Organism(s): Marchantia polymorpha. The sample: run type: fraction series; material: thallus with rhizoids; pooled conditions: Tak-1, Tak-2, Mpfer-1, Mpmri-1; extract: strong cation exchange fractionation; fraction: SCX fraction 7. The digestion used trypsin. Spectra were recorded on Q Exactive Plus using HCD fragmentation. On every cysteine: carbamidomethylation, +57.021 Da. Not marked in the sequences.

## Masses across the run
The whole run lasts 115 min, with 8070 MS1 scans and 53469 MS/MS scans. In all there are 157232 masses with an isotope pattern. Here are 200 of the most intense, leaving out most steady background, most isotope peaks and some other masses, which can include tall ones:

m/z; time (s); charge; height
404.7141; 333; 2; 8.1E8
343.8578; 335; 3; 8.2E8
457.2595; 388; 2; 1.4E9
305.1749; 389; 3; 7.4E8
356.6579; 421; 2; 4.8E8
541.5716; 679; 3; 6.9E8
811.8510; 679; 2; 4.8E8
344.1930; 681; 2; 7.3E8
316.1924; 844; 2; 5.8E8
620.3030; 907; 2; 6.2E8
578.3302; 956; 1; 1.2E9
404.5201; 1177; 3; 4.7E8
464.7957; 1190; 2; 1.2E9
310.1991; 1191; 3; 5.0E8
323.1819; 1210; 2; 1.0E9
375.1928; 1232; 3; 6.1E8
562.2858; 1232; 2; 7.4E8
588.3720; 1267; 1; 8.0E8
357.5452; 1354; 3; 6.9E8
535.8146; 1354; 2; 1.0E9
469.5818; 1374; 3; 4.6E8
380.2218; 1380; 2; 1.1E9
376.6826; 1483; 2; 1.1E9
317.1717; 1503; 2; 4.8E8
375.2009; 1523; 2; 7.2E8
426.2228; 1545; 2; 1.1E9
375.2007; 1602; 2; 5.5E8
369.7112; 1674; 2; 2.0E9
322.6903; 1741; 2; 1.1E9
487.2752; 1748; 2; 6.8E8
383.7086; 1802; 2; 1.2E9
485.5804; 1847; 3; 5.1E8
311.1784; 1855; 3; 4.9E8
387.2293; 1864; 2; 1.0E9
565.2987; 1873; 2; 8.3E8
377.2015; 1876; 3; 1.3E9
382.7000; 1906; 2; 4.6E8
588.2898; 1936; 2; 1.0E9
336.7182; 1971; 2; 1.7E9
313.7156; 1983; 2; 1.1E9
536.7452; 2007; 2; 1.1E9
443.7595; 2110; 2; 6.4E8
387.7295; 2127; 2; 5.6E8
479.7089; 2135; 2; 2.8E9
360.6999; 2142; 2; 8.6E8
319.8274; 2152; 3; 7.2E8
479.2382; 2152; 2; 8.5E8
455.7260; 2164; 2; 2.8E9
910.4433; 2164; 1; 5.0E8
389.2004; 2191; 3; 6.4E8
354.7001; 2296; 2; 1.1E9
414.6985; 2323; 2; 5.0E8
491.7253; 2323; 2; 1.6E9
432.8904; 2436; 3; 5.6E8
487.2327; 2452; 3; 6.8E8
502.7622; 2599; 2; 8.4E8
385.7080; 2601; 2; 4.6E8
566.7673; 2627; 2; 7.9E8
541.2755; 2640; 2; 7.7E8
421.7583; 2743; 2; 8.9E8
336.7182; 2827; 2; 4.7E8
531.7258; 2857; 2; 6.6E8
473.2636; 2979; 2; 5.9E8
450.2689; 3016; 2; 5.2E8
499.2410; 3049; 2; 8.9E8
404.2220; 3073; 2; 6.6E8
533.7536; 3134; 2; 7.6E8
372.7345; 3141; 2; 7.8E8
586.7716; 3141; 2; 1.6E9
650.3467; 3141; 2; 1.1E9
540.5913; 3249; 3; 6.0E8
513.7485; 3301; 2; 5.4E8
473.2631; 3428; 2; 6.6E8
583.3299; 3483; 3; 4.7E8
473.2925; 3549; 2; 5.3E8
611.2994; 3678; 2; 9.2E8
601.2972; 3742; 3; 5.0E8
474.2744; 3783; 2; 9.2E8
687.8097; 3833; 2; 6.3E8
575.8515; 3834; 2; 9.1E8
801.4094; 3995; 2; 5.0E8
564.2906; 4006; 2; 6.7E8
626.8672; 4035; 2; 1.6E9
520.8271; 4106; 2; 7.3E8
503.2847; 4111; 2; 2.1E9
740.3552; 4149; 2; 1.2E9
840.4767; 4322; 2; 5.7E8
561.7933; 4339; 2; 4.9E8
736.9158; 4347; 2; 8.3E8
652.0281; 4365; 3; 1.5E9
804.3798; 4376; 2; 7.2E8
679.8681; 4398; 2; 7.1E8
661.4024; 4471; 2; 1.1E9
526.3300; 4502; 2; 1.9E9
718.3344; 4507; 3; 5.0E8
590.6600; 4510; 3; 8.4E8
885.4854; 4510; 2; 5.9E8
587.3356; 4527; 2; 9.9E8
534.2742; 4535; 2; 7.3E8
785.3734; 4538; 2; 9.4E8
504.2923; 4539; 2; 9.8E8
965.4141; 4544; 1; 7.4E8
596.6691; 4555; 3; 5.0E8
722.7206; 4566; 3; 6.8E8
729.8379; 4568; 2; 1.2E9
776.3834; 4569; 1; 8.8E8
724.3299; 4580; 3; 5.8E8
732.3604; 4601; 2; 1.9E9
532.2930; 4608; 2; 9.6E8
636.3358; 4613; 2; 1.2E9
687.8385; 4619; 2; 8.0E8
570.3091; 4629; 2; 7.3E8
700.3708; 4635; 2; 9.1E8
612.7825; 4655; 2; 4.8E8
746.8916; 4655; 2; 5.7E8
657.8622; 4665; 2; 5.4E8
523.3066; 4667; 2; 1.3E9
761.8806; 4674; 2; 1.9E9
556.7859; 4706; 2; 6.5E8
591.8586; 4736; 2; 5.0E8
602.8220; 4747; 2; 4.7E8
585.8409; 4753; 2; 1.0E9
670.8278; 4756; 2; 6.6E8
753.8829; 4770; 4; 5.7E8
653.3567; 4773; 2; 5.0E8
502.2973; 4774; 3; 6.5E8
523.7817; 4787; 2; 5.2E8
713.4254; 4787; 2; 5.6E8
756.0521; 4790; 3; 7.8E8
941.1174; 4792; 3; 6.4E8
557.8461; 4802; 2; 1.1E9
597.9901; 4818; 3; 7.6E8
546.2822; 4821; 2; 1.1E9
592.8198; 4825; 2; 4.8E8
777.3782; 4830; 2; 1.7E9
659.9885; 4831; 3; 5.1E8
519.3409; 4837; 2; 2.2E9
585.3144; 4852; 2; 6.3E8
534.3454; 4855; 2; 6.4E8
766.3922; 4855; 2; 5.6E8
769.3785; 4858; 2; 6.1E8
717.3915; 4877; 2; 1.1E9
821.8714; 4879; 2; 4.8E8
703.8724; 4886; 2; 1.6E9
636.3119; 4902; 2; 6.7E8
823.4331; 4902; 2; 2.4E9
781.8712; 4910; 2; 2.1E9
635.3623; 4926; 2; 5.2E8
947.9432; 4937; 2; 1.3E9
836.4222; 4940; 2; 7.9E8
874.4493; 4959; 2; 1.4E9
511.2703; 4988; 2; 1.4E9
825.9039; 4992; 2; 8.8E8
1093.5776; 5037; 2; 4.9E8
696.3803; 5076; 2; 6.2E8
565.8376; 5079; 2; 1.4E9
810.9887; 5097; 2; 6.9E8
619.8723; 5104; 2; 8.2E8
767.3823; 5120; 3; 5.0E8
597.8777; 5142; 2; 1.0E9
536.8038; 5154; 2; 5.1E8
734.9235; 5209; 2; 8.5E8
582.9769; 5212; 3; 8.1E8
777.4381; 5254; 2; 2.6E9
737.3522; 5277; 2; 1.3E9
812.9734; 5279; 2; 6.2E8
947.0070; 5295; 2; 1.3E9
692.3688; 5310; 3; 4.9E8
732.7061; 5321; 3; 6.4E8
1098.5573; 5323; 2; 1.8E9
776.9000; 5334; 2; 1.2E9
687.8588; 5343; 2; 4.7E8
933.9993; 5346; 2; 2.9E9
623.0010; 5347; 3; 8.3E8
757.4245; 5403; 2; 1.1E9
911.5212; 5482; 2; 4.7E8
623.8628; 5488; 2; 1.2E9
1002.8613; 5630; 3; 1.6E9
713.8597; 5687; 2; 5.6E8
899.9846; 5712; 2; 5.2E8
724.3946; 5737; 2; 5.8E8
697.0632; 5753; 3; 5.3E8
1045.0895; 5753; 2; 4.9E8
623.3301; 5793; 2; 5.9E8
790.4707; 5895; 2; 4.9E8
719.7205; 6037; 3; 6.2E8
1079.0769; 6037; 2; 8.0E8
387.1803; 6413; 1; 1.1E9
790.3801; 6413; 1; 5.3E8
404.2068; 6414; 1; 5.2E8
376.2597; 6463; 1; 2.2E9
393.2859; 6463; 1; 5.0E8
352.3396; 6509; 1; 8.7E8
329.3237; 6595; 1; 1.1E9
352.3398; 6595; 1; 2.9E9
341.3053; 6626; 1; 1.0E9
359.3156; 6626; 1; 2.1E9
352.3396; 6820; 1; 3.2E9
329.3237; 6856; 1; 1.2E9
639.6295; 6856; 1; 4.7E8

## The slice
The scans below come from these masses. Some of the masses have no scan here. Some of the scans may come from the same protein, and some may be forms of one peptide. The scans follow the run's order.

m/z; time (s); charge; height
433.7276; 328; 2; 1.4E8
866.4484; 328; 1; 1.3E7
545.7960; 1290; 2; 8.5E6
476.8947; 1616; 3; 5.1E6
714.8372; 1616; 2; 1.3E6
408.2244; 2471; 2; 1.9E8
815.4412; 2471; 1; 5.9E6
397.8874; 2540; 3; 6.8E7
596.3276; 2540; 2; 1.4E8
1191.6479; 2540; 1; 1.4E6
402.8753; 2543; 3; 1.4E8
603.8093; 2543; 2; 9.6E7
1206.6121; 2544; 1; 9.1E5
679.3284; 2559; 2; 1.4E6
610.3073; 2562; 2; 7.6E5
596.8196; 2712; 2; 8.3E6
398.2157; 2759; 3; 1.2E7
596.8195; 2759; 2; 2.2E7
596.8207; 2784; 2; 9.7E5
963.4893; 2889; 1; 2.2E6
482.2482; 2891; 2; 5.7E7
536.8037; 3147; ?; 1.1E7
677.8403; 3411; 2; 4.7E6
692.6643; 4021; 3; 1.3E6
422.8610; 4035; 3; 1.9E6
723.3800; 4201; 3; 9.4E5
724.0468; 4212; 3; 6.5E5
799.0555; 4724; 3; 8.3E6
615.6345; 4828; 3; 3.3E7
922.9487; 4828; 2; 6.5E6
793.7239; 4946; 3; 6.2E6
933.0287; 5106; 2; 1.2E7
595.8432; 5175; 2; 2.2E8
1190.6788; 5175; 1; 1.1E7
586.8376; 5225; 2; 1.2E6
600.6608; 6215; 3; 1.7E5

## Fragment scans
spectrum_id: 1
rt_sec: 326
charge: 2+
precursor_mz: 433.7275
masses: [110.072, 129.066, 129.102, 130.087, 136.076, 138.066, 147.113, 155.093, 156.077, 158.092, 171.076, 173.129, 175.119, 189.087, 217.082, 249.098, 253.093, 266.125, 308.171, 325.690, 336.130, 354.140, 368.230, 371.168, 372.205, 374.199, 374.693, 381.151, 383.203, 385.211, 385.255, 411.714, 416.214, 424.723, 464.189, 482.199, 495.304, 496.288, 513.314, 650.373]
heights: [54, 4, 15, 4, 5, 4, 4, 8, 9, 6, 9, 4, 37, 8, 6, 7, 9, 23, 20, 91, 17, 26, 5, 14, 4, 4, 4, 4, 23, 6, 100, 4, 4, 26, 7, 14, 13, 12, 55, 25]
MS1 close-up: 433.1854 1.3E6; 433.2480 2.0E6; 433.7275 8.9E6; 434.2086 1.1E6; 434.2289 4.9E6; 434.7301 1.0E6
First choice: TDHQPIR [95%]
Protein: Small ribosomal subunit protein uS2 (AXG93_4751s1100, A0A176VH07)
Matched peaks: [(110.072, "H immonium"), (158.092, "y1-NH3"), (175.119, "y1"), (189.087, "a2"), (217.082, "b2"), (253.093, "internal DH"), (266.125, "internal HQ"), (325.690, "y5++"), (336.130, "b3-H2O"), (354.140, "b3"), (368.230, "y3-NH3"), (374.199, "y6-H2O++"), (374.693, "y6-NH3++"), (381.151, "internal DHQ"), (383.203, "y6++"), (385.255, "y3"), (424.723, "precursor-H2O++"), (464.189, "b4-H2O"), (482.199, "b4"), (495.304, "y4-H2O"), (496.288, "y4-NH3"), (513.314, "y4"), (650.373, "y5")]

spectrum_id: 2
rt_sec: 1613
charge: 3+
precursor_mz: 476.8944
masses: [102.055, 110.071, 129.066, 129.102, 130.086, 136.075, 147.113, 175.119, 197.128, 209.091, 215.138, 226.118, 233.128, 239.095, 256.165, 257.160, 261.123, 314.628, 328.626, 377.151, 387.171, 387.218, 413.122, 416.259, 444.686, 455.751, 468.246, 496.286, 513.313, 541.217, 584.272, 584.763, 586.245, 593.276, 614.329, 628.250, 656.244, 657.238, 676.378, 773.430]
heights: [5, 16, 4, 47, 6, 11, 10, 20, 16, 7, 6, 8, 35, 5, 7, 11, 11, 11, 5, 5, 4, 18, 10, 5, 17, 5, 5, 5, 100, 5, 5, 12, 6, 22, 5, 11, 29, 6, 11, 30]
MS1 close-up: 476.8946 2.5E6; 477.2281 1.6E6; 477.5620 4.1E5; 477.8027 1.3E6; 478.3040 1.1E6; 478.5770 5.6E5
First choice: DKCDHPYPLQR [99%]
Protein: Glutathione S-transferase (AXG93_3846s1010, A0A176VKM0)
Matched peaks: [(110.071, "H immonium"), (136.075, "Y immonium"), (175.119, "y1"), (226.118, "b2-H2O"), (233.128, "internal PY-CO"), (257.160, "y4++"), (261.123, "internal PY"), (328.626, "b5++"), (377.151, "b6++"), (387.218, "y6++"), (413.122, "internal CDH"), (416.259, "y3"), (455.751, "y7++"), (496.286, "y4-NH3"), (513.313, "y4"), (541.217, "internal KCDH"), (584.272, "y9-H2O++"), (584.763, "y9-NH3++"), (593.276, "y9++"), (628.250, "a5"), (656.244, "b5"), (676.378, "y5"), (773.430, "y6")]

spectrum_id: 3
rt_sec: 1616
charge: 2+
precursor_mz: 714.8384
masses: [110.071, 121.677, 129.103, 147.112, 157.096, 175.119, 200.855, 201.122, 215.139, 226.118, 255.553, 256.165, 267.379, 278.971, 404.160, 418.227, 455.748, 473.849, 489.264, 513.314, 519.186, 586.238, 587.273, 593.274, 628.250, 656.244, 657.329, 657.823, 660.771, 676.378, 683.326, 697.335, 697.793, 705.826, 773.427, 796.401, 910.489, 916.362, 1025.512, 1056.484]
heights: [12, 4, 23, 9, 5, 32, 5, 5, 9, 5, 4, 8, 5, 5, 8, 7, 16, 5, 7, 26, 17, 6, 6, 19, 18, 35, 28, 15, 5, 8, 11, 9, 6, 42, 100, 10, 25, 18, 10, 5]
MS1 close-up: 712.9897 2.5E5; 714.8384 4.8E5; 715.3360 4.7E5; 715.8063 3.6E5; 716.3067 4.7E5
Same neutral mass as scan 2, at another charge and at about the same time. The peaks in common include scan 2's b5, y1, y4, y5, y6, y7++ and y9++.
First choice: DKCDHPYPLQR [99%]
Protein: Glutathione S-transferase (AXG93_3846s1010, A0A176VKM0)
Matched peaks: [(110.071, "H immonium"), (175.119, "y1"), (226.118, "b2-H2O"), (404.160, "b3"), (455.748, "y7++"), (513.314, "y4"), (519.186, "b4"), (593.274, "y9++"), (628.250, "a5"), (656.244, "b5"), (657.329, "y10++"), (676.378, "y5"), (705.826, "precursor-H2O++"), (773.427, "y6"), (910.489, "y7"), (916.362, "b7"), (1025.512, "y8")]

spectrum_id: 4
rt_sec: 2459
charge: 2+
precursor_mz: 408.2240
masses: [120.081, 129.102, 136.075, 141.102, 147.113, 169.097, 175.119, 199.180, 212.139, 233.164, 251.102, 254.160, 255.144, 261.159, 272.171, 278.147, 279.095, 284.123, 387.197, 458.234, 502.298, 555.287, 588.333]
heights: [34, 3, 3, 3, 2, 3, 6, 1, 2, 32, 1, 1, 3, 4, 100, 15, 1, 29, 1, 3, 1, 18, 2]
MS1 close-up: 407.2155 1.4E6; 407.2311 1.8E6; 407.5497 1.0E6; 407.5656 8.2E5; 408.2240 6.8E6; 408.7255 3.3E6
First choice: FLPADPR [99%]
Protein: Glutathione S-transferase (AXG93_3846s1010, A0A176VKM0)
Matched peaks: [(120.081, "F immonium"), (141.102, "internal PA-CO"), (169.097, "internal PA"), (175.119, "y1"), (233.164, "a2"), (254.160, "y2-H2O"), (255.144, "y2-NH3"), (261.159, "b2"), (272.171, "y2"), (278.147, "y5++"), (284.123, "internal PAD"), (387.197, "y3"), (458.234, "y4"), (555.287, "y5")]

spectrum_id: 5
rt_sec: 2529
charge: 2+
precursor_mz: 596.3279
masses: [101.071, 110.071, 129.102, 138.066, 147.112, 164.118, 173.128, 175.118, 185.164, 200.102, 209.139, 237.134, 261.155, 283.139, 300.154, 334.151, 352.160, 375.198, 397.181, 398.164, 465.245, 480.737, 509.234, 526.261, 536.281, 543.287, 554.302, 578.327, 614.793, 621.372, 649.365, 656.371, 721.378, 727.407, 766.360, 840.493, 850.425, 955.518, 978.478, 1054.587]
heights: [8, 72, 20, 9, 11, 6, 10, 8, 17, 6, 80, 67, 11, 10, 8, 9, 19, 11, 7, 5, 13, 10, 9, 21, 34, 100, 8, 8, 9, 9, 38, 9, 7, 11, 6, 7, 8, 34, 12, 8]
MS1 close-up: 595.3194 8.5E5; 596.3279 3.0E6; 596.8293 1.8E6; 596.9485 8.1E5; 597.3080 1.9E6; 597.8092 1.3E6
First choice: HVDIAIPANNK [99%]
Protein: Small ribosomal subunit protein uS2 (AXG93_4751s1100, A0A176VH07)
Matched peaks: [(110.071, "H immonium"), (129.102, "y1-H2O"), (147.112, "y1"), (209.139, "a2"), (237.134, "b2"), (261.155, "y2"), (283.139, "internal PAN"), (300.154, "internal DIA"), (334.151, "b3-H2O"), (352.160, "b3"), (375.198, "y3"), (397.181, "internal PANN"), (465.245, "b4"), (526.261, "y5-NH3"), (536.281, "b5"), (543.287, "y5"), (621.372, "a6"), (649.365, "b6"), (656.371, "y6"), (727.407, "y7"), (840.493, "y8"), (955.518, "y9"), (1054.587, "y10")]

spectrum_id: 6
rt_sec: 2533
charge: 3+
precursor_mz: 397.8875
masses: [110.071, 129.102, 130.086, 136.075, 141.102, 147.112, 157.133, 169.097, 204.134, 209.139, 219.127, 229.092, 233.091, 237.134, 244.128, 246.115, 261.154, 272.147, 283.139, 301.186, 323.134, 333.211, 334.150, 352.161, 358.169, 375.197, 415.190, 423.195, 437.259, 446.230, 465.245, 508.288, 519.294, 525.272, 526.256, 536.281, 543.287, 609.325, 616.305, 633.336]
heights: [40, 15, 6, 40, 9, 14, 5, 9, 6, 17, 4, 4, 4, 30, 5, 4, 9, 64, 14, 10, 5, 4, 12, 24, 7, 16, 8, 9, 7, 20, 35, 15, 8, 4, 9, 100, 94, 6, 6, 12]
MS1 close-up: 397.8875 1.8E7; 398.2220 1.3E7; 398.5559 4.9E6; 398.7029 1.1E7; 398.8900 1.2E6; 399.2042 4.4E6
Same neutral mass as scan 5, in a different charge state and at about the same time. Recurring here: scan 5's b2, b3, b4, b5, y1, y2, y3 and y5.
First choice: HVDIAIPANNK [99%]
Protein: Small ribosomal subunit protein uS2 (AXG93_4751s1100, A0A176VH07)
Matched peaks: [(110.071, "H immonium"), (129.102, "y1-H2O"), (130.086, "y1-NH3"), (141.102, "internal PA-CO"), (147.112, "y1"), (169.097, "internal PA"), (209.139, "a2"), (229.092, "internal NN"), (237.134, "b2"), (244.128, "y2-NH3"), (261.154, "y2"), (272.147, "y5++"), (283.139, "internal PAN"), (334.150, "b3-H2O"), (352.161, "b3"), (358.169, "y3-NH3"), (375.197, "y3"), (446.230, "y4"), (465.245, "b4"), (508.288, "a5"), (526.256, "y5-NH3"), (536.281, "b5"), (543.287, "y5")]

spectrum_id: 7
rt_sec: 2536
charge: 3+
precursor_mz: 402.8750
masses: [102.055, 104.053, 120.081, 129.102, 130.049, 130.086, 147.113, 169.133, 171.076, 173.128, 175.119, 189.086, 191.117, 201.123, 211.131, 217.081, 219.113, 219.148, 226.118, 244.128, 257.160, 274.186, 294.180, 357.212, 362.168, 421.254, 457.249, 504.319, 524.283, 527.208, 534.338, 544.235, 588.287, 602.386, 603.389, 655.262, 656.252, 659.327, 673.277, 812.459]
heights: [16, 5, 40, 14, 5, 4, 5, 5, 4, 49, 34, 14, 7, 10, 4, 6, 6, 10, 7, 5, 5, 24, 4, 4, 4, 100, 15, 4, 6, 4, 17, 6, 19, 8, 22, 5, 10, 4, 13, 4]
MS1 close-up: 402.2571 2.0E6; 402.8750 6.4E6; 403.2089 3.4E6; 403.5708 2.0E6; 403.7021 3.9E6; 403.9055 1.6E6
First choice: DKEGNELFVR [98%]
Protein: Photosystem II CP47 reaction center protein (psbB, P06412)
Matched peaks: [(102.055, "E immonium"), (120.081, "F immonium"), (175.119, "y1"), (211.131, "y3++"), (226.118, "b2-H2O"), (244.128, "b2"), (257.160, "y2-NH3"), (274.186, "y2"), (421.254, "y3"), (527.208, "b5-NH3"), (534.338, "y4"), (544.235, "b5"), (655.262, "b6-H2O"), (656.252, "b6-NH3"), (673.277, "b6")]

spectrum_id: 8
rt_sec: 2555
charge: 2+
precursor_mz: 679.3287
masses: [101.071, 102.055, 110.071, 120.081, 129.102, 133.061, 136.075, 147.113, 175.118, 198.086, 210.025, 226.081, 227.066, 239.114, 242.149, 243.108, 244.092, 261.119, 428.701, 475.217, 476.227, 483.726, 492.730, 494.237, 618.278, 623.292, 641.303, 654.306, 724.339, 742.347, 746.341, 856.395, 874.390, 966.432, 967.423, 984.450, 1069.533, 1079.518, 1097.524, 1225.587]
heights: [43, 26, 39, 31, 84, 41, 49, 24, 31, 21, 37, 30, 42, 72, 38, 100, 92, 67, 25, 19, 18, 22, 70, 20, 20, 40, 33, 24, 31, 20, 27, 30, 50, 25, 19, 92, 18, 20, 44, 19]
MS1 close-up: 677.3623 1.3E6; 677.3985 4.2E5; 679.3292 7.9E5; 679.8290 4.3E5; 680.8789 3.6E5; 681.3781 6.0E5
First choice: HTPGTFTNQLQN [99%]
Protein: Small ribosomal subunit protein uS2 (AXG93_4751s1100, A0A176VH07)
Matched peaks: [(101.071, "Q immonium"), (110.071, "H immonium"), (120.081, "F immonium"), (133.061, "y1"), (239.114, "b2"), (242.149, "internal QL"), (243.108, "y2-H2O"), (244.092, "y2-NH3"), (261.119, "y2"), (428.701, "b8++"), (476.227, "b5-H2O"), (483.726, "b9-H2O++"), (492.730, "b9++"), (494.237, "b5"), (623.292, "b6-H2O"), (641.303, "b6"), (724.339, "b7-H2O"), (742.347, "b7"), (856.395, "b8"), (966.432, "b9-H2O"), (967.423, "b9-NH3"), (984.450, "b9"), (1079.518, "b10-H2O"), (1097.524, "b10"), (1225.587, "b11")]

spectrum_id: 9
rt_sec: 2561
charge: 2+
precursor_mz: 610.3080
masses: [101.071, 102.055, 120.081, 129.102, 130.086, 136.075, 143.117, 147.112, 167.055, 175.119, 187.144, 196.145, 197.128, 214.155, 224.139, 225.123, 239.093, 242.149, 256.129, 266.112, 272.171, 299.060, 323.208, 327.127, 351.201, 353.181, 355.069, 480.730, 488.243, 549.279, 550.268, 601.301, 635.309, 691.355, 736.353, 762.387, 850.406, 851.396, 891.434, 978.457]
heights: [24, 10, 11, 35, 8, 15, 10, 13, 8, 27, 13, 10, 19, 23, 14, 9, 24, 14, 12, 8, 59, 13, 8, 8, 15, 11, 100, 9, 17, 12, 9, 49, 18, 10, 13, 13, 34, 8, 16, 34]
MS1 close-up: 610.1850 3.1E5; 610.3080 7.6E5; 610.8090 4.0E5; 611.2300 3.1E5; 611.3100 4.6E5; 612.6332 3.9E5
First choice: QLQNTFSEPR [99%]
Protein: Small ribosomal subunit protein uS2 (AXG93_4751s1100, A0A176VH07)
Matched peaks: [(101.071, "a1"), (102.055, "E immonium"), (120.081, "F immonium"), (175.119, "y1"), (214.155, "a2"), (224.139, "b2-H2O"), (225.123, "b2-NH3"), (242.149, "b2"), (272.171, "y2"), (353.181, "b3-NH3"), (480.730, "y8-H2O++"), (488.243, "y4"), (601.301, "precursor-H2O++"), (635.309, "y5"), (736.353, "y6"), (850.406, "y7"), (978.457, "y8")]

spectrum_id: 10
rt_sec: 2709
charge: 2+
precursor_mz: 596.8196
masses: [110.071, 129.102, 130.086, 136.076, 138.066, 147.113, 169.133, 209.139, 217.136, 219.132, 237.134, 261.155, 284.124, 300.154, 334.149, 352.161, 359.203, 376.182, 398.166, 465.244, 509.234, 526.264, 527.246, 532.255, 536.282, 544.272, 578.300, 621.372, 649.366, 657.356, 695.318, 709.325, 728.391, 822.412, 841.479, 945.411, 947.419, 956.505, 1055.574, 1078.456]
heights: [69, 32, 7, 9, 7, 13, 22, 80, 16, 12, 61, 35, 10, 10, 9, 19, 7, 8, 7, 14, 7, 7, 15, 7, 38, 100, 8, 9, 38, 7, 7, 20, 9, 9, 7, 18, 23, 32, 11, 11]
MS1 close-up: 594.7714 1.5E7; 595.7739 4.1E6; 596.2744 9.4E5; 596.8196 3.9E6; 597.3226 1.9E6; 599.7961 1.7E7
Against scan 5, the neutral mass is about 0.98 Da heavier. The peaks in common include that scan's b2, b3, b4, b5, b6, y1 and y2. Moved by the same mass: that scan's y3 to 376.182, y5 to 544.272, y6 to 657.356, y7 to 728.391, y8 to 841.479.
First choice: HVDIAIPAN[+0.9840]NK [80%]; alternatively HVDIAIPANN[+0.9840]K [15%]
Protein: Small ribosomal subunit protein uS2 (AXG93_4751s1100, A0A176VH07)
Matched peaks for the first candidate: [(110.071, "H immonium"), (129.102, "y1-H2O"), (130.086, "y1-NH3"), (147.113, "y1"), (209.139, "a2"), (237.134, "b2"), (261.155, "y2"), (284.124, "internal PAN[+0.9840]"), (300.154, "internal DIA"), (334.149, "b3-H2O"), (352.161, "b3"), (376.182, "y3"), (398.166, "internal PAN[+0.9840]N"), (465.244, "b4"), (527.246, "y5-NH3"), (536.282, "b5"), (544.272, "y5"), (621.372, "a6"), (649.366, "b6"), (657.356, "y6"), (728.391, "y7"), (841.479, "y8"), (956.505, "y9"), (1055.574, "y10")]

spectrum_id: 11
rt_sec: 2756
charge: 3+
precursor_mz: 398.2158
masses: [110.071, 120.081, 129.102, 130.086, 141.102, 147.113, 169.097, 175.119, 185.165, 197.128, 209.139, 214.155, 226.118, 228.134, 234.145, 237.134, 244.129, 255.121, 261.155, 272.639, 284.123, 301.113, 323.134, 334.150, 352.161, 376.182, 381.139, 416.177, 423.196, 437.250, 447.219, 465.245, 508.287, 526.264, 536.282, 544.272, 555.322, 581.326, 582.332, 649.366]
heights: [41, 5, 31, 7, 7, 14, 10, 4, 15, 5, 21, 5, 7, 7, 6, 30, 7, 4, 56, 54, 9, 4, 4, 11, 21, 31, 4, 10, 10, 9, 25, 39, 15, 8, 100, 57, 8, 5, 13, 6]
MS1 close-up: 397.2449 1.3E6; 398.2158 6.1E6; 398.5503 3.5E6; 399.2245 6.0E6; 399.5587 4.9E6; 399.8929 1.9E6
Against scan 5, the neutral mass is about 0.98 Da heavier. Recurring here: that scan's b2, b3, b4, b5, b6, y1 and y2. Shifted by that mass: that scan's y3 to 376.182, y5 to 544.272.
First choice: HVDIAIPAN[+0.9840]NK [95%]
Protein: Small ribosomal subunit protein uS2 (AXG93_4751s1100, A0A176VH07)
Matched peaks: [(110.071, "H immonium"), (129.102, "y1-H2O"), (130.086, "y1-NH3"), (141.102, "internal PA-CO"), (147.113, "y1"), (169.097, "internal PA"), (209.139, "a2"), (237.134, "b2"), (244.129, "y2-NH3"), (261.155, "y2"), (272.639, "y5++"), (284.123, "internal PAN[+0.9840]"), (301.113, "internal AN[+0.9840]N"), (334.150, "b3-H2O"), (352.161, "b3"), (376.182, "y3"), (437.250, "a4"), (447.219, "y4"), (465.245, "b4"), (508.287, "a5"), (536.282, "b5"), (544.272, "y5"), (649.366, "b6")]

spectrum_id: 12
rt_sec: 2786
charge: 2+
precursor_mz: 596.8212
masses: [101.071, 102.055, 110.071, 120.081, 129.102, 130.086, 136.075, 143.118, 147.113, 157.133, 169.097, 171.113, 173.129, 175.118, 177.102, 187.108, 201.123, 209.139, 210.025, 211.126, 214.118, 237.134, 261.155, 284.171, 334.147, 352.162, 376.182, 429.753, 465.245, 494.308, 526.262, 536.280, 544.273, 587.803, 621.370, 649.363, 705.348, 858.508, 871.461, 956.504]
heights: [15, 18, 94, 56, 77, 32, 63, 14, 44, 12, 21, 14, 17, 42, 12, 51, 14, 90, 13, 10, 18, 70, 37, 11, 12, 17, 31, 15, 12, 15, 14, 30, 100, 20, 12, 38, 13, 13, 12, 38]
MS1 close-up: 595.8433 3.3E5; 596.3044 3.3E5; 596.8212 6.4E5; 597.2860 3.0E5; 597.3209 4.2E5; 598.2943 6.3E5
The same neutral mass as scan 11, in a different charge state. Shared peaks include scan 11's b3, b4, b5, b6, y1, y2, y3 and y5.
First choice: HVDIAIPAN[+0.9840]NK [70%]; alternatively HVDIAIPANN[+0.9840]K [30%]
Protein: Small ribosomal subunit protein uS2 (AXG93_4751s1100, A0A176VH07)
Matched peaks for the first candidate: [(110.071, "H immonium"), (129.102, "y1-H2O"), (130.086, "y1-NH3"), (147.113, "y1"), (169.097, "internal PA"), (209.139, "a2"), (237.134, "b2"), (261.155, "y2"), (334.147, "b3-H2O"), (352.162, "b3"), (376.182, "y3"), (465.245, "b4"), (536.280, "b5"), (544.273, "y5"), (621.370, "a6"), (649.363, "b6"), (956.504, "y9")]

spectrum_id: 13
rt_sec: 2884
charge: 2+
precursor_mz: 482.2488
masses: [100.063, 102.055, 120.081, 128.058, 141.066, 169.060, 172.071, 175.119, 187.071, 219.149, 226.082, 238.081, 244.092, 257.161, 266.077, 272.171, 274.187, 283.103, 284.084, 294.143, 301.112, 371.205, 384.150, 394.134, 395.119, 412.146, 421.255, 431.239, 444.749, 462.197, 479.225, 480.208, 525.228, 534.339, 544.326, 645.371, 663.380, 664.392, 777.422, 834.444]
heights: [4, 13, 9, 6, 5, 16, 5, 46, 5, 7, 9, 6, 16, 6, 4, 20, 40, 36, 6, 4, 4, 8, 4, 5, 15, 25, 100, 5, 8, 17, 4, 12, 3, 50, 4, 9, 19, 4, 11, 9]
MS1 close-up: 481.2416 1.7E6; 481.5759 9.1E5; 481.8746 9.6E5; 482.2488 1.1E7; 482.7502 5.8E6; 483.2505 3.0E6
Compared with scan 7, this peptide measures about 243.12 Da lighter. Shared peaks include that scan's y1, y2, y3 and y4. Shifted by that mass: that scan's b5 to 301.112 (b3 here).
First choice: EGNELFVR [99%]
Protein: Photosystem II CP47 reaction center protein (psbB, P06412)
Matched peaks: [(102.055, "a1"), (120.081, "F immonium"), (169.060, "b2-H2O"), (172.071, "internal GN"), (175.119, "y1"), (187.071, "b2"), (226.082, "internal NE-H2O"), (244.092, "internal NE"), (257.161, "y2-NH3"), (274.187, "y2"), (283.103, "b3-H2O"), (284.084, "b3-NH3"), (301.112, "b3"), (412.146, "b4-H2O"), (421.255, "y3"), (525.228, "b5-H2O"), (534.339, "y4"), (645.371, "y5-H2O"), (663.380, "y5"), (777.422, "y6"), (834.444, "y7")]

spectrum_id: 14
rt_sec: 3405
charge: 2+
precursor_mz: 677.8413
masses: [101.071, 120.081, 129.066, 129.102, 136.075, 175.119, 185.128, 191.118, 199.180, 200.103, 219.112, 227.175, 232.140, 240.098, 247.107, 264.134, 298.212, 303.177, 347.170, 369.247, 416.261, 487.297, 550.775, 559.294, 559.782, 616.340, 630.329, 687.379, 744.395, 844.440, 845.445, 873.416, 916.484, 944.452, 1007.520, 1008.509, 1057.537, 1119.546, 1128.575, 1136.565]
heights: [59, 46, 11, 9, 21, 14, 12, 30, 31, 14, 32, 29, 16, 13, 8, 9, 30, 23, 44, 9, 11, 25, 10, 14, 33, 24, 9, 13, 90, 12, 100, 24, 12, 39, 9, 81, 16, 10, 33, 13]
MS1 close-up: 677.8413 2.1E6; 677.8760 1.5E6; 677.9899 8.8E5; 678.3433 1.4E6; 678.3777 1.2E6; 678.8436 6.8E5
First choice: FAQYTGAQ[+0.9840]AIAGR [99%]
Protein: Small ribosomal subunit protein uS2 (AXG93_4751s1100, A0A176VH07)
Matched peaks: [(101.071, "Q immonium"), (120.081, "F immonium"), (129.066, "internal GA"), (136.075, "Y immonium"), (175.119, "y1"), (185.128, "internal AI"), (191.118, "a2"), (200.103, "internal AQ"), (219.112, "b2"), (232.140, "y2"), (303.177, "y3"), (347.170, "b3"), (416.261, "y4"), (487.297, "y5"), (559.782, "y11-H2O++"), (616.340, "y6"), (687.379, "y7"), (744.395, "y8"), (845.445, "y9"), (1008.509, "y10"), (1119.546, "y11-NH3"), (1136.565, "y11")]

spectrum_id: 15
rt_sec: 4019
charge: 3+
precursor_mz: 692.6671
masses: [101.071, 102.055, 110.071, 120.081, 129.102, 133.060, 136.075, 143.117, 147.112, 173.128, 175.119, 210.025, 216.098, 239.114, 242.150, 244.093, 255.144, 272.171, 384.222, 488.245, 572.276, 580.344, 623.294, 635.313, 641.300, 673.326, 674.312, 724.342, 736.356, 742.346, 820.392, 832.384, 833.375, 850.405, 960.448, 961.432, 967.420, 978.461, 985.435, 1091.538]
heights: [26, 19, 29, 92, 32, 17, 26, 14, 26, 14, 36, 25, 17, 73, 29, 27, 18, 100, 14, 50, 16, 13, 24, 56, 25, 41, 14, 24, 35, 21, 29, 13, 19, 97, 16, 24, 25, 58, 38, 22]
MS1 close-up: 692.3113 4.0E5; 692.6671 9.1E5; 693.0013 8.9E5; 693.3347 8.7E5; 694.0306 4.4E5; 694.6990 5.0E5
Compared with scan 8, the neutral mass is about 718.34 Da heavier. Recurring here: scan 8's b2, b6 and b7.
First choice: HTPGTFTN[+0.9840]QLQNTFSEPR [55%]; alternatively HTPGTFTNQ[+0.9840]LQNTFSEPR [40%]
Protein: Small ribosomal subunit protein uS2 (AXG93_4751s1100, A0A176VH07)
Matched peaks for the first candidate: [(101.071, "Q immonium"), (102.055, "E immonium"), (110.071, "H immonium"), (120.081, "F immonium"), (175.119, "y1"), (216.098, "internal NT"), (239.114, "b2"), (242.150, "internal QL"), (244.093, "internal N[+0.9840]Q"), (255.144, "y2-NH3"), (272.171, "y2"), (488.245, "y4"), (623.294, "b6-H2O"), (635.313, "y5"), (641.300, "b6"), (724.342, "b7-H2O"), (736.356, "y6"), (742.346, "b7"), (832.384, "y7-H2O"), (833.375, "y7-NH3"), (850.405, "y7"), (960.448, "y8-H2O"), (961.432, "y8-NH3"), (967.420, "b9-H2O"), (978.461, "y8"), (985.435, "b9"), (1091.538, "y9")]

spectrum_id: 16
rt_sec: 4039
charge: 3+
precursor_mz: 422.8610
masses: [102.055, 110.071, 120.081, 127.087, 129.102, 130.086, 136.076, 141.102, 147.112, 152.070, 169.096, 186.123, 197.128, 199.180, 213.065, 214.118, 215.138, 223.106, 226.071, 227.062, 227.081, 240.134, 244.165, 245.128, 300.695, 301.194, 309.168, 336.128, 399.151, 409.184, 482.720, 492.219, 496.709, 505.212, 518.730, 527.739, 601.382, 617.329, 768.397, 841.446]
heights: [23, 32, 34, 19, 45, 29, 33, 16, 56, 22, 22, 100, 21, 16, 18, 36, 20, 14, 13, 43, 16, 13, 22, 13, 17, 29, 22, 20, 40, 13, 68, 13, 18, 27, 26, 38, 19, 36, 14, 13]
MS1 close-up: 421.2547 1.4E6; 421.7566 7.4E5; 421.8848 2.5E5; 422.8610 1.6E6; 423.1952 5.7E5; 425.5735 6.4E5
First choice: no confident match

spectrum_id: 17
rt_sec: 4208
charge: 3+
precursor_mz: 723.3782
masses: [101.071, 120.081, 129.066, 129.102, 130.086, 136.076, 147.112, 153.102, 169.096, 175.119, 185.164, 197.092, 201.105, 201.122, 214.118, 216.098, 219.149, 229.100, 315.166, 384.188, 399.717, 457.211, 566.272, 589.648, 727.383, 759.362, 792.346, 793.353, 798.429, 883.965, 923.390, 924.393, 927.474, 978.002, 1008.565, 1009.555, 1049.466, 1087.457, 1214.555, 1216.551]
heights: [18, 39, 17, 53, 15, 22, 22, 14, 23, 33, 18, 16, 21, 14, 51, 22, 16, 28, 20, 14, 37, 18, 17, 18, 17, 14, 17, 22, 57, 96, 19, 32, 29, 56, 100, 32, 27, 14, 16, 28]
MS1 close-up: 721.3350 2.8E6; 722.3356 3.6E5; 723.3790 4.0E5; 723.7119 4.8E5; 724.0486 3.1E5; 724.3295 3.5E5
First choice: VNTSPMIDSSKPLPPQAVMR [90%]
Protein: Uncharacterized protein (AXG93_4273s1200, A0A176VEU5)
Matched peaks: [(101.071, "Q immonium"), (175.119, "y1"), (197.092, "b2-NH3"), (201.105, "internal PM-CO"), (214.118, "b2"), (216.098, "internal NT"), (229.100, "internal PM"), (315.166, "b3"), (384.188, "b4-H2O"), (399.717, "y7++"), (457.211, "internal PMID"), (798.429, "y7"), (883.965, "y16++"), (927.474, "y17++"), (978.002, "y18++"), (1008.565, "y9")]

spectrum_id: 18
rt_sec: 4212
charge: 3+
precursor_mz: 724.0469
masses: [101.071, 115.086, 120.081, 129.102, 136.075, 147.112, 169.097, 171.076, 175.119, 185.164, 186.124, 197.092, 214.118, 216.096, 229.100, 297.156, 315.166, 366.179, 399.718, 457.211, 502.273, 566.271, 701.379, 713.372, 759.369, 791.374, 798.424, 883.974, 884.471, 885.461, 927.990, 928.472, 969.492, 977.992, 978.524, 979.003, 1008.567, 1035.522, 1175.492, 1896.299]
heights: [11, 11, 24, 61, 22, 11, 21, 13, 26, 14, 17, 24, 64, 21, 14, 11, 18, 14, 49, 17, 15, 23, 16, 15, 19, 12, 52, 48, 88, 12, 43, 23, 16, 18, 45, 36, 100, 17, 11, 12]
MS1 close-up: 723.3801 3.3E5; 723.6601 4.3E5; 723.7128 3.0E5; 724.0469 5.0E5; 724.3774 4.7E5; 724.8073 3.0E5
First choice: VNTSPMIDSSKPLPPQAVMR via the M+2 peak [90%]
Protein: Uncharacterized protein (AXG93_4273s1200, A0A176VEU5)
Matched peaks: [(101.071, "Q immonium"), (175.119, "y1"), (186.124, "a2"), (197.092, "b2-NH3"), (214.118, "b2"), (216.096, "internal NT"), (229.100, "internal PM"), (297.156, "b3-H2O"), (315.166, "b3"), (399.718, "y7++"), (457.211, "internal PMID"), (701.379, "y6"), (713.372, "y13++"), (798.424, "y7"), (883.974, "y16++"), (884.471, "y16++ isotope"), (969.492, "y18-NH3++"), (977.992, "y18++"), (1008.567, "y9")]

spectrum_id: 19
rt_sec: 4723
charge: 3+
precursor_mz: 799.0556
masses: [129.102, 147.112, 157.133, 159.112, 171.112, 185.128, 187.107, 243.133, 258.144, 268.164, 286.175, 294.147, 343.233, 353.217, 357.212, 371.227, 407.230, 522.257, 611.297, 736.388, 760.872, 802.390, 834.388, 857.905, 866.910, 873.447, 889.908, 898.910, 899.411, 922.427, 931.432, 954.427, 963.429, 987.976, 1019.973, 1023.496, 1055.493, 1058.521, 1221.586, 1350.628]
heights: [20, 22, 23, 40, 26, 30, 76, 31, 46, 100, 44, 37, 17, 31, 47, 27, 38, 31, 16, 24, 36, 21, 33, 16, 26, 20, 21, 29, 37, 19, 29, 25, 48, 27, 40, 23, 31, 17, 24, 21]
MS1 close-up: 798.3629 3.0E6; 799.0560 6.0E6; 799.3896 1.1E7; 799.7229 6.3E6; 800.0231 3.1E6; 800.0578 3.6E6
First choice: VSVALEEM[+15.9949]GLEYNAHTIDIM[+15.9949]K [99%]
Protein: Glutathione S-transferase (AXG93_3846s1010, A0A176VKM0)
Matched peaks: [(129.102, "y1-H2O"), (147.112, "y1"), (157.133, "internal AL-CO"), (159.112, "a2"), (171.112, "internal VA"), (185.128, "internal AL"), (187.107, "b2"), (243.133, "internal LE"), (258.144, "internal SVA"), (268.164, "b3-H2O"), (286.175, "b3"), (294.147, "y2"), (343.233, "y3-CH4SO"), (357.212, "b4"), (371.227, "internal SVAL"), (407.230, "y3"), (522.257, "y4"), (611.297, "y10++"), (736.388, "y6"), (760.872, "y13++"), (802.390, "y14-CH4SO++"), (834.388, "y14++"), (866.910, "y15-CH4SO++"), (873.447, "y7"), (889.908, "y15-H2O++"), (898.910, "y15++"), (899.411, "y15++ isotope"), (931.432, "y16-CH4SO++"), (954.427, "y16-H2O++"), (963.429, "y16++"), (987.976, "y17-CH4SO++"), (1019.973, "y17++"), (1023.496, "y18-CH4SO++"), (1055.493, "y18++"), (1058.521, "y9"), (1221.586, "y10"), (1350.628, "y11")]

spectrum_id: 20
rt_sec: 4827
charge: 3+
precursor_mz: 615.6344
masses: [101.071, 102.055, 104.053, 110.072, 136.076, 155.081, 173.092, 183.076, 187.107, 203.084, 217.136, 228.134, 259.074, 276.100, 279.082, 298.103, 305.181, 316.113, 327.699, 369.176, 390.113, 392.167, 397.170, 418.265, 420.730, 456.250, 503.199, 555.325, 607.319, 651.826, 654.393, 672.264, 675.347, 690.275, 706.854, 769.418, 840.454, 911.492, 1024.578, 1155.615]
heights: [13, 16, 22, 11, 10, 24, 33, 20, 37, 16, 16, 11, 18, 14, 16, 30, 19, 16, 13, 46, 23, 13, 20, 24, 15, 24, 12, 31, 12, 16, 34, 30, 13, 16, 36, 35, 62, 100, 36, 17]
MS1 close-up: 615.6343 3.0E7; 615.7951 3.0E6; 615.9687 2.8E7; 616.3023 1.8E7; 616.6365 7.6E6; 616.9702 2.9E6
First choice: EADVQM[+15.9949]MLAADVHLGTK [99%]
Protein: Small ribosomal subunit protein uS2 (AXG93_4751s1100, A0A176VH07)
Matched peaks: [(101.071, "Q immonium"), (102.055, "a1"), (104.053, "M immonium"), (110.072, "H immonium"), (173.092, "a2"), (183.076, "b2-H2O"), (228.134, "internal VQ"), (276.100, "internal QM[+15.9949]"), (279.082, "internal M[+15.9949]M"), (298.103, "b3-H2O"), (305.181, "y3"), (316.113, "b3"), (327.699, "y6++"), (392.167, "internal M[+15.9949]ML"), (397.170, "b4-H2O"), (418.265, "y4"), (420.730, "y8++"), (456.250, "y9++"), (555.325, "y5"), (651.826, "y12++"), (654.393, "y6"), (672.264, "b6-H2O"), (690.275, "b6"), (706.854, "y13-H2O++"), (769.418, "y7"), (840.454, "y8"), (911.492, "y9"), (1024.578, "y10"), (1155.615, "y11")]

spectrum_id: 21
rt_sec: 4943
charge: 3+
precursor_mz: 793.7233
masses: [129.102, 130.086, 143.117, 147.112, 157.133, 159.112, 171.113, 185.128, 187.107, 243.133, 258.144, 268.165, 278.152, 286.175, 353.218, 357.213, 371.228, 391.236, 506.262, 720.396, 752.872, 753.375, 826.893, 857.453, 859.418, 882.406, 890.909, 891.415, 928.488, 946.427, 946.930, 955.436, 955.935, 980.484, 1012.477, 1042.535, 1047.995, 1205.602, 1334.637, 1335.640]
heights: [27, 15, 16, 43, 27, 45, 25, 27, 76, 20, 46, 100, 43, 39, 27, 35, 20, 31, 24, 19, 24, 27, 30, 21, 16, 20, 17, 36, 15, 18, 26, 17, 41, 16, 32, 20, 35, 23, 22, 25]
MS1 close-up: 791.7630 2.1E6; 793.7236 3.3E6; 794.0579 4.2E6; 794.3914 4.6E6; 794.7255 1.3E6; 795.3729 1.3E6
Compared with scan 19, the neutral mass is about 16.00 Da lighter. The peaks in common include scan 19's b2, b3, b4 and y1. Shifted by that mass: scan 19's y2 to 278.152, y3 to 391.236, y4 to 506.262, y6 to 720.396, y7 to 857.453.
First choice: VSVALEEM[+15.9949]GLEYNAHTIDIMK [99%]
Protein: Glutathione S-transferase (AXG93_3846s1010, A0A176VKM0)
Matched peaks: [(129.102, "y1-H2O"), (130.086, "y1-NH3"), (143.117, "internal VA-CO"), (147.112, "y1"), (157.133, "internal AL-CO"), (159.112, "a2"), (171.113, "internal VA"), (185.128, "internal AL"), (187.107, "b2"), (243.133, "internal LE"), (258.144, "internal SVA"), (268.165, "b3-H2O"), (278.152, "y2"), (286.175, "b3"), (357.213, "b4"), (371.228, "internal SVAL"), (391.236, "y3"), (506.262, "y4"), (720.396, "y6"), (752.872, "y13++"), (753.375, "y13++ isotope"), (857.453, "y7"), (882.406, "y15-NH3++"), (890.909, "y15++"), (928.488, "y8"), (946.427, "y16-H2O++"), (946.930, "y16-NH3++"), (955.436, "y16++"), (1042.535, "y9"), (1205.602, "y10"), (1334.637, "y11"), (1335.640, "y11 isotope")]

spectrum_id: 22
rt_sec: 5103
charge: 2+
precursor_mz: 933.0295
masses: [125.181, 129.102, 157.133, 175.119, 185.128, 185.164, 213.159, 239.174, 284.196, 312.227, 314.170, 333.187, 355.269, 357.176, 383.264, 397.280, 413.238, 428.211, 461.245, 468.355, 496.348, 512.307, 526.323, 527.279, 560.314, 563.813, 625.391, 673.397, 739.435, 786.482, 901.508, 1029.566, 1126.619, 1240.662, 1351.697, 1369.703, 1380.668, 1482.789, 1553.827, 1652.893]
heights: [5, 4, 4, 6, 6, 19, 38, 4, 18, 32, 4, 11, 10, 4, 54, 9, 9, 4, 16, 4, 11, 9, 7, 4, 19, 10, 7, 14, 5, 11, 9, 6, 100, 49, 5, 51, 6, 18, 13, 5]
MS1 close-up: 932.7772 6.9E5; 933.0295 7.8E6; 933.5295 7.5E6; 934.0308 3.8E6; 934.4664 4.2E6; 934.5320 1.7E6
First choice: VIVAIENPQDIIVQSAR [99%]
Protein: Small ribosomal subunit protein uS2 (AXG93_4751s1100, A0A176VH07)
Matched peaks: [(157.133, "internal AI-CO"), (175.119, "y1"), (185.128, "internal AI"), (185.164, "a2"), (213.159, "b2"), (284.196, "internal IVA"), (312.227, "b3"), (314.170, "internal AIE"), (333.187, "y3"), (355.269, "a4"), (357.176, "internal IEN"), (383.264, "b4"), (397.280, "internal IVAI"), (413.238, "internal VAIE"), (428.211, "internal AIEN"), (461.245, "y4"), (468.355, "a5"), (496.348, "b5"), (560.314, "y5"), (563.813, "y10++"), (625.391, "b6"), (673.397, "y6"), (739.435, "b7"), (786.482, "y7"), (901.508, "y8"), (1029.566, "y9"), (1126.619, "y10"), (1240.662, "y11"), (1351.697, "y12-H2O"), (1369.703, "y12"), (1482.789, "y13"), (1553.827, "y14"), (1652.893, "y15")]

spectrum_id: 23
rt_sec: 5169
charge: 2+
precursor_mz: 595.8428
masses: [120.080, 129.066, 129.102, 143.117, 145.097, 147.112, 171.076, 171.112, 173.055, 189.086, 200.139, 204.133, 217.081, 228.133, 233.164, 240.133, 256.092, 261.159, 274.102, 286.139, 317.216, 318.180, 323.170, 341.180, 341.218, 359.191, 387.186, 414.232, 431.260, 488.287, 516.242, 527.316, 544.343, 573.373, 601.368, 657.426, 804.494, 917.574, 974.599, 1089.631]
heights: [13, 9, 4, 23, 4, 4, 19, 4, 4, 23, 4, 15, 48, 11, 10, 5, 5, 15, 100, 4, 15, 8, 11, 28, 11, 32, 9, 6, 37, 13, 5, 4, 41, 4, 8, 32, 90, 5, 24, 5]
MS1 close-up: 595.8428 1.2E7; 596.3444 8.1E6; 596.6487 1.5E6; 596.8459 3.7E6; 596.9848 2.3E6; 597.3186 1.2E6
First choice: TDGIFIINLGK [99%]
Protein: Small ribosomal subunit protein uS2 (AXG93_4751s1100, A0A176VH07)
Matched peaks: [(120.080, "F immonium"), (129.102, "y1-H2O"), (143.117, "internal GI-CO"), (147.112, "y1"), (171.112, "internal GI"), (173.055, "internal DG"), (189.086, "a2"), (200.139, "internal IN-CO"), (204.133, "y2"), (217.081, "b2"), (228.133, "internal IN"), (233.164, "internal IF-CO"), (256.092, "b3-H2O"), (261.159, "internal IF"), (274.102, "b3"), (286.139, "internal DGI"), (317.216, "y3"), (318.180, "internal GIF"), (341.218, "internal IIN"), (359.191, "a4"), (387.186, "b4"), (414.232, "y4-NH3"), (431.260, "y4"), (488.287, "internal FIIN"), (516.242, "b5-H2O"), (527.316, "y5-NH3"), (544.343, "y5"), (657.426, "y6"), (804.494, "y7"), (917.574, "y8"), (974.599, "y9"), (1089.631, "y10")]

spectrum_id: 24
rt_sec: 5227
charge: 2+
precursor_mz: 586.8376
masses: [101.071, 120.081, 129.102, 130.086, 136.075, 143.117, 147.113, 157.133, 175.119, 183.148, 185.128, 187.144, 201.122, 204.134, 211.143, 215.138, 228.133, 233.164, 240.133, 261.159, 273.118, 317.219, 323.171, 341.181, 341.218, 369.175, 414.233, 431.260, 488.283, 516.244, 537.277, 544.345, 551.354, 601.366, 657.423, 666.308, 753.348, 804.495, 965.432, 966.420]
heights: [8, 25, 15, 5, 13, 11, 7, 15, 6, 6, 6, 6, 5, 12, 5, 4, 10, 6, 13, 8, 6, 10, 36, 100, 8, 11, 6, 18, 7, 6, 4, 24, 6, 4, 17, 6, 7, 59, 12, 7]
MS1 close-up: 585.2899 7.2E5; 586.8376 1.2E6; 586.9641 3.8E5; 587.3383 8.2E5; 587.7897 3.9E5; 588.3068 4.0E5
First choice: T[-18.0106]DGIFIINLGK [50%]; alternatively TD[-18.0106]GIFIINLGK [40%]
Protein: Small ribosomal subunit protein uS2 (AXG93_4751s1100, A0A176VH07)
Matched peaks for the first candidate: [(120.081, "F immonium"), (129.102, "y1-H2O"), (130.086, "y1-NH3"), (147.113, "y1"), (204.134, "y2"), (317.219, "y3"), (341.181, "a4"), (341.218, "internal IIN"), (369.175, "b4"), (414.233, "y4-NH3"), (431.260, "y4"), (488.283, "internal FIIN"), (516.244, "b5"), (544.345, "y5"), (657.423, "y6"), (804.495, "y7")]

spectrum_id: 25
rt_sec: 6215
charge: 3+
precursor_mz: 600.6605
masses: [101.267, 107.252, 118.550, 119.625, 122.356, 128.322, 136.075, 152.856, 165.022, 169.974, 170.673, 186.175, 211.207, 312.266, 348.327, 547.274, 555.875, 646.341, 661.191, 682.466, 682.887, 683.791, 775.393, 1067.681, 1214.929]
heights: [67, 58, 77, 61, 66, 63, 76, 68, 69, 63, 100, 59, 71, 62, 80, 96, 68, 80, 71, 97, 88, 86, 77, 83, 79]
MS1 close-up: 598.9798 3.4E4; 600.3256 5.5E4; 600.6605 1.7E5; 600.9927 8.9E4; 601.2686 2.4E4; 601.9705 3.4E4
First choice: not identified

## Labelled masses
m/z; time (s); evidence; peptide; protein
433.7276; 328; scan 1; TDHQPIR; Small ribosomal subunit protein uS2 (A0A176VH07)
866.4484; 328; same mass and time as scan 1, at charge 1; TDHQPIR; Small ribosomal subunit protein uS2 (A0A176VH07)
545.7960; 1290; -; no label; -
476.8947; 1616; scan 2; DKCDHPYPLQR; Glutathione S-transferase (A0A176VKM0)
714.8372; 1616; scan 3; DKCDHPYPLQR; Glutathione S-transferase (A0A176VKM0)
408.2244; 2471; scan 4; FLPADPR; Glutathione S-transferase (A0A176VKM0)
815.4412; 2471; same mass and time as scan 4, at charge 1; FLPADPR; Glutathione S-transferase (A0A176VKM0)
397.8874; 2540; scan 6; HVDIAIPANNK; Small ribosomal subunit protein uS2 (A0A176VH07)
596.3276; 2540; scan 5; HVDIAIPANNK; Small ribosomal subunit protein uS2 (A0A176VH07)
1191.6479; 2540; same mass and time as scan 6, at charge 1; HVDIAIPANNK; Small ribosomal subunit protein uS2 (A0A176VH07)
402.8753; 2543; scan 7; DKEGNELFVR; psbB
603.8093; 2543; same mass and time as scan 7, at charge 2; DKEGNELFVR; psbB
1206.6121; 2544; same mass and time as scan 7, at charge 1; DKEGNELFVR; psbB
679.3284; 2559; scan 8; HTPGTFTNQLQN; Small ribosomal subunit protein uS2 (A0A176VH07)
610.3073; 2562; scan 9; QLQNTFSEPR; Small ribosomal subunit protein uS2 (A0A176VH07)
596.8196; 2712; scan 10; HVDIAIPAN[+0.9840]NK (site uncertain); Small ribosomal subunit protein uS2 (A0A176VH07)
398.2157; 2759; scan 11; HVDIAIPAN[+0.9840]NK; Small ribosomal subunit protein uS2 (A0A176VH07)
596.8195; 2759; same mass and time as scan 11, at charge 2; HVDIAIPAN[+0.9840]NK; Small ribosomal subunit protein uS2 (A0A176VH07)
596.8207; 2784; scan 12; HVDIAIPAN[+0.9840]NK (site uncertain); Small ribosomal subunit protein uS2 (A0A176VH07)
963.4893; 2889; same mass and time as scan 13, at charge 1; EGNELFVR; psbB
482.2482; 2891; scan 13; EGNELFVR; psbB
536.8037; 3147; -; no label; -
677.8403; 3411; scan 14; FAQYTGAQ[+0.9840]AIAGR; Small ribosomal subunit protein uS2 (A0A176VH07)
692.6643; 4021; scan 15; HTPGTFTN[+0.9840]QLQNTFSEPR (site uncertain); Small ribosomal subunit protein uS2 (A0A176VH07)
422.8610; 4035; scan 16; no label; -
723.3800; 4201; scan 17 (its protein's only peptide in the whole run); VNTSPMIDSSKPLPPQAVMR; Uncharacterized protein (A0A176VEU5) (rests on one peptide)
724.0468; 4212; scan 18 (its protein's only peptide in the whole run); VNTSPMIDSSKPLPPQAVMR via the M+2 peak; Uncharacterized protein (A0A176VEU5) (rests on one peptide)
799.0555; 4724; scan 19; VSVALEEM[+15.9949]GLEYNAHTIDIM[+15.9949]K; Glutathione S-transferase (A0A176VKM0)
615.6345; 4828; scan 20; EADVQM[+15.9949]MLAADVHLGTK; Small ribosomal subunit protein uS2 (A0A176VH07)
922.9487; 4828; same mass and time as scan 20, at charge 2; EADVQM[+15.9949]MLAADVHLGTK; Small ribosomal subunit protein uS2 (A0A176VH07)
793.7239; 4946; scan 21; VSVALEEM[+15.9949]GLEYNAHTIDIMK; Glutathione S-transferase (A0A176VKM0)
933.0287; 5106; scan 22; VIVAIENPQDIIVQSAR; Small ribosomal subunit protein uS2 (A0A176VH07)
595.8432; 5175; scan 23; TDGIFIINLGK; Small ribosomal subunit protein uS2 (A0A176VH07)
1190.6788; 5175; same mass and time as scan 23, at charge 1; TDGIFIINLGK; Small ribosomal subunit protein uS2 (A0A176VH07)
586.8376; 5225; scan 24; T[-18.0106]DGIFIINLGK (site uncertain); Small ribosomal subunit protein uS2 (A0A176VH07)
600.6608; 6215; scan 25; no label; -

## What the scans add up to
- Scans 1, 5, 6, 8, 9, 10, 11, 12, 14, 15, 20, 22, 23 and 24: 9 peptides of Small ribosomal subunit protein uS2 (AXG93_4751s1100, A0A176VH07). These scans cover residues 7-23, 38-48, 59-75, 85-115, 124-130 and 151-161 of its 308 residues.
- Scans 2, 3, 4, 19 and 21: 3 peptides of Glutathione S-transferase (AXG93_3846s1010, A0A176VKM0). These scans cover residues 68-88, 138-144 and 176-186 of its 268 residues.
- Scans 7 and 13: 2 peptides of Photosystem II CP47 reaction center protein (psbB, P06412). These scans cover residues 348-357 of its 508 residues.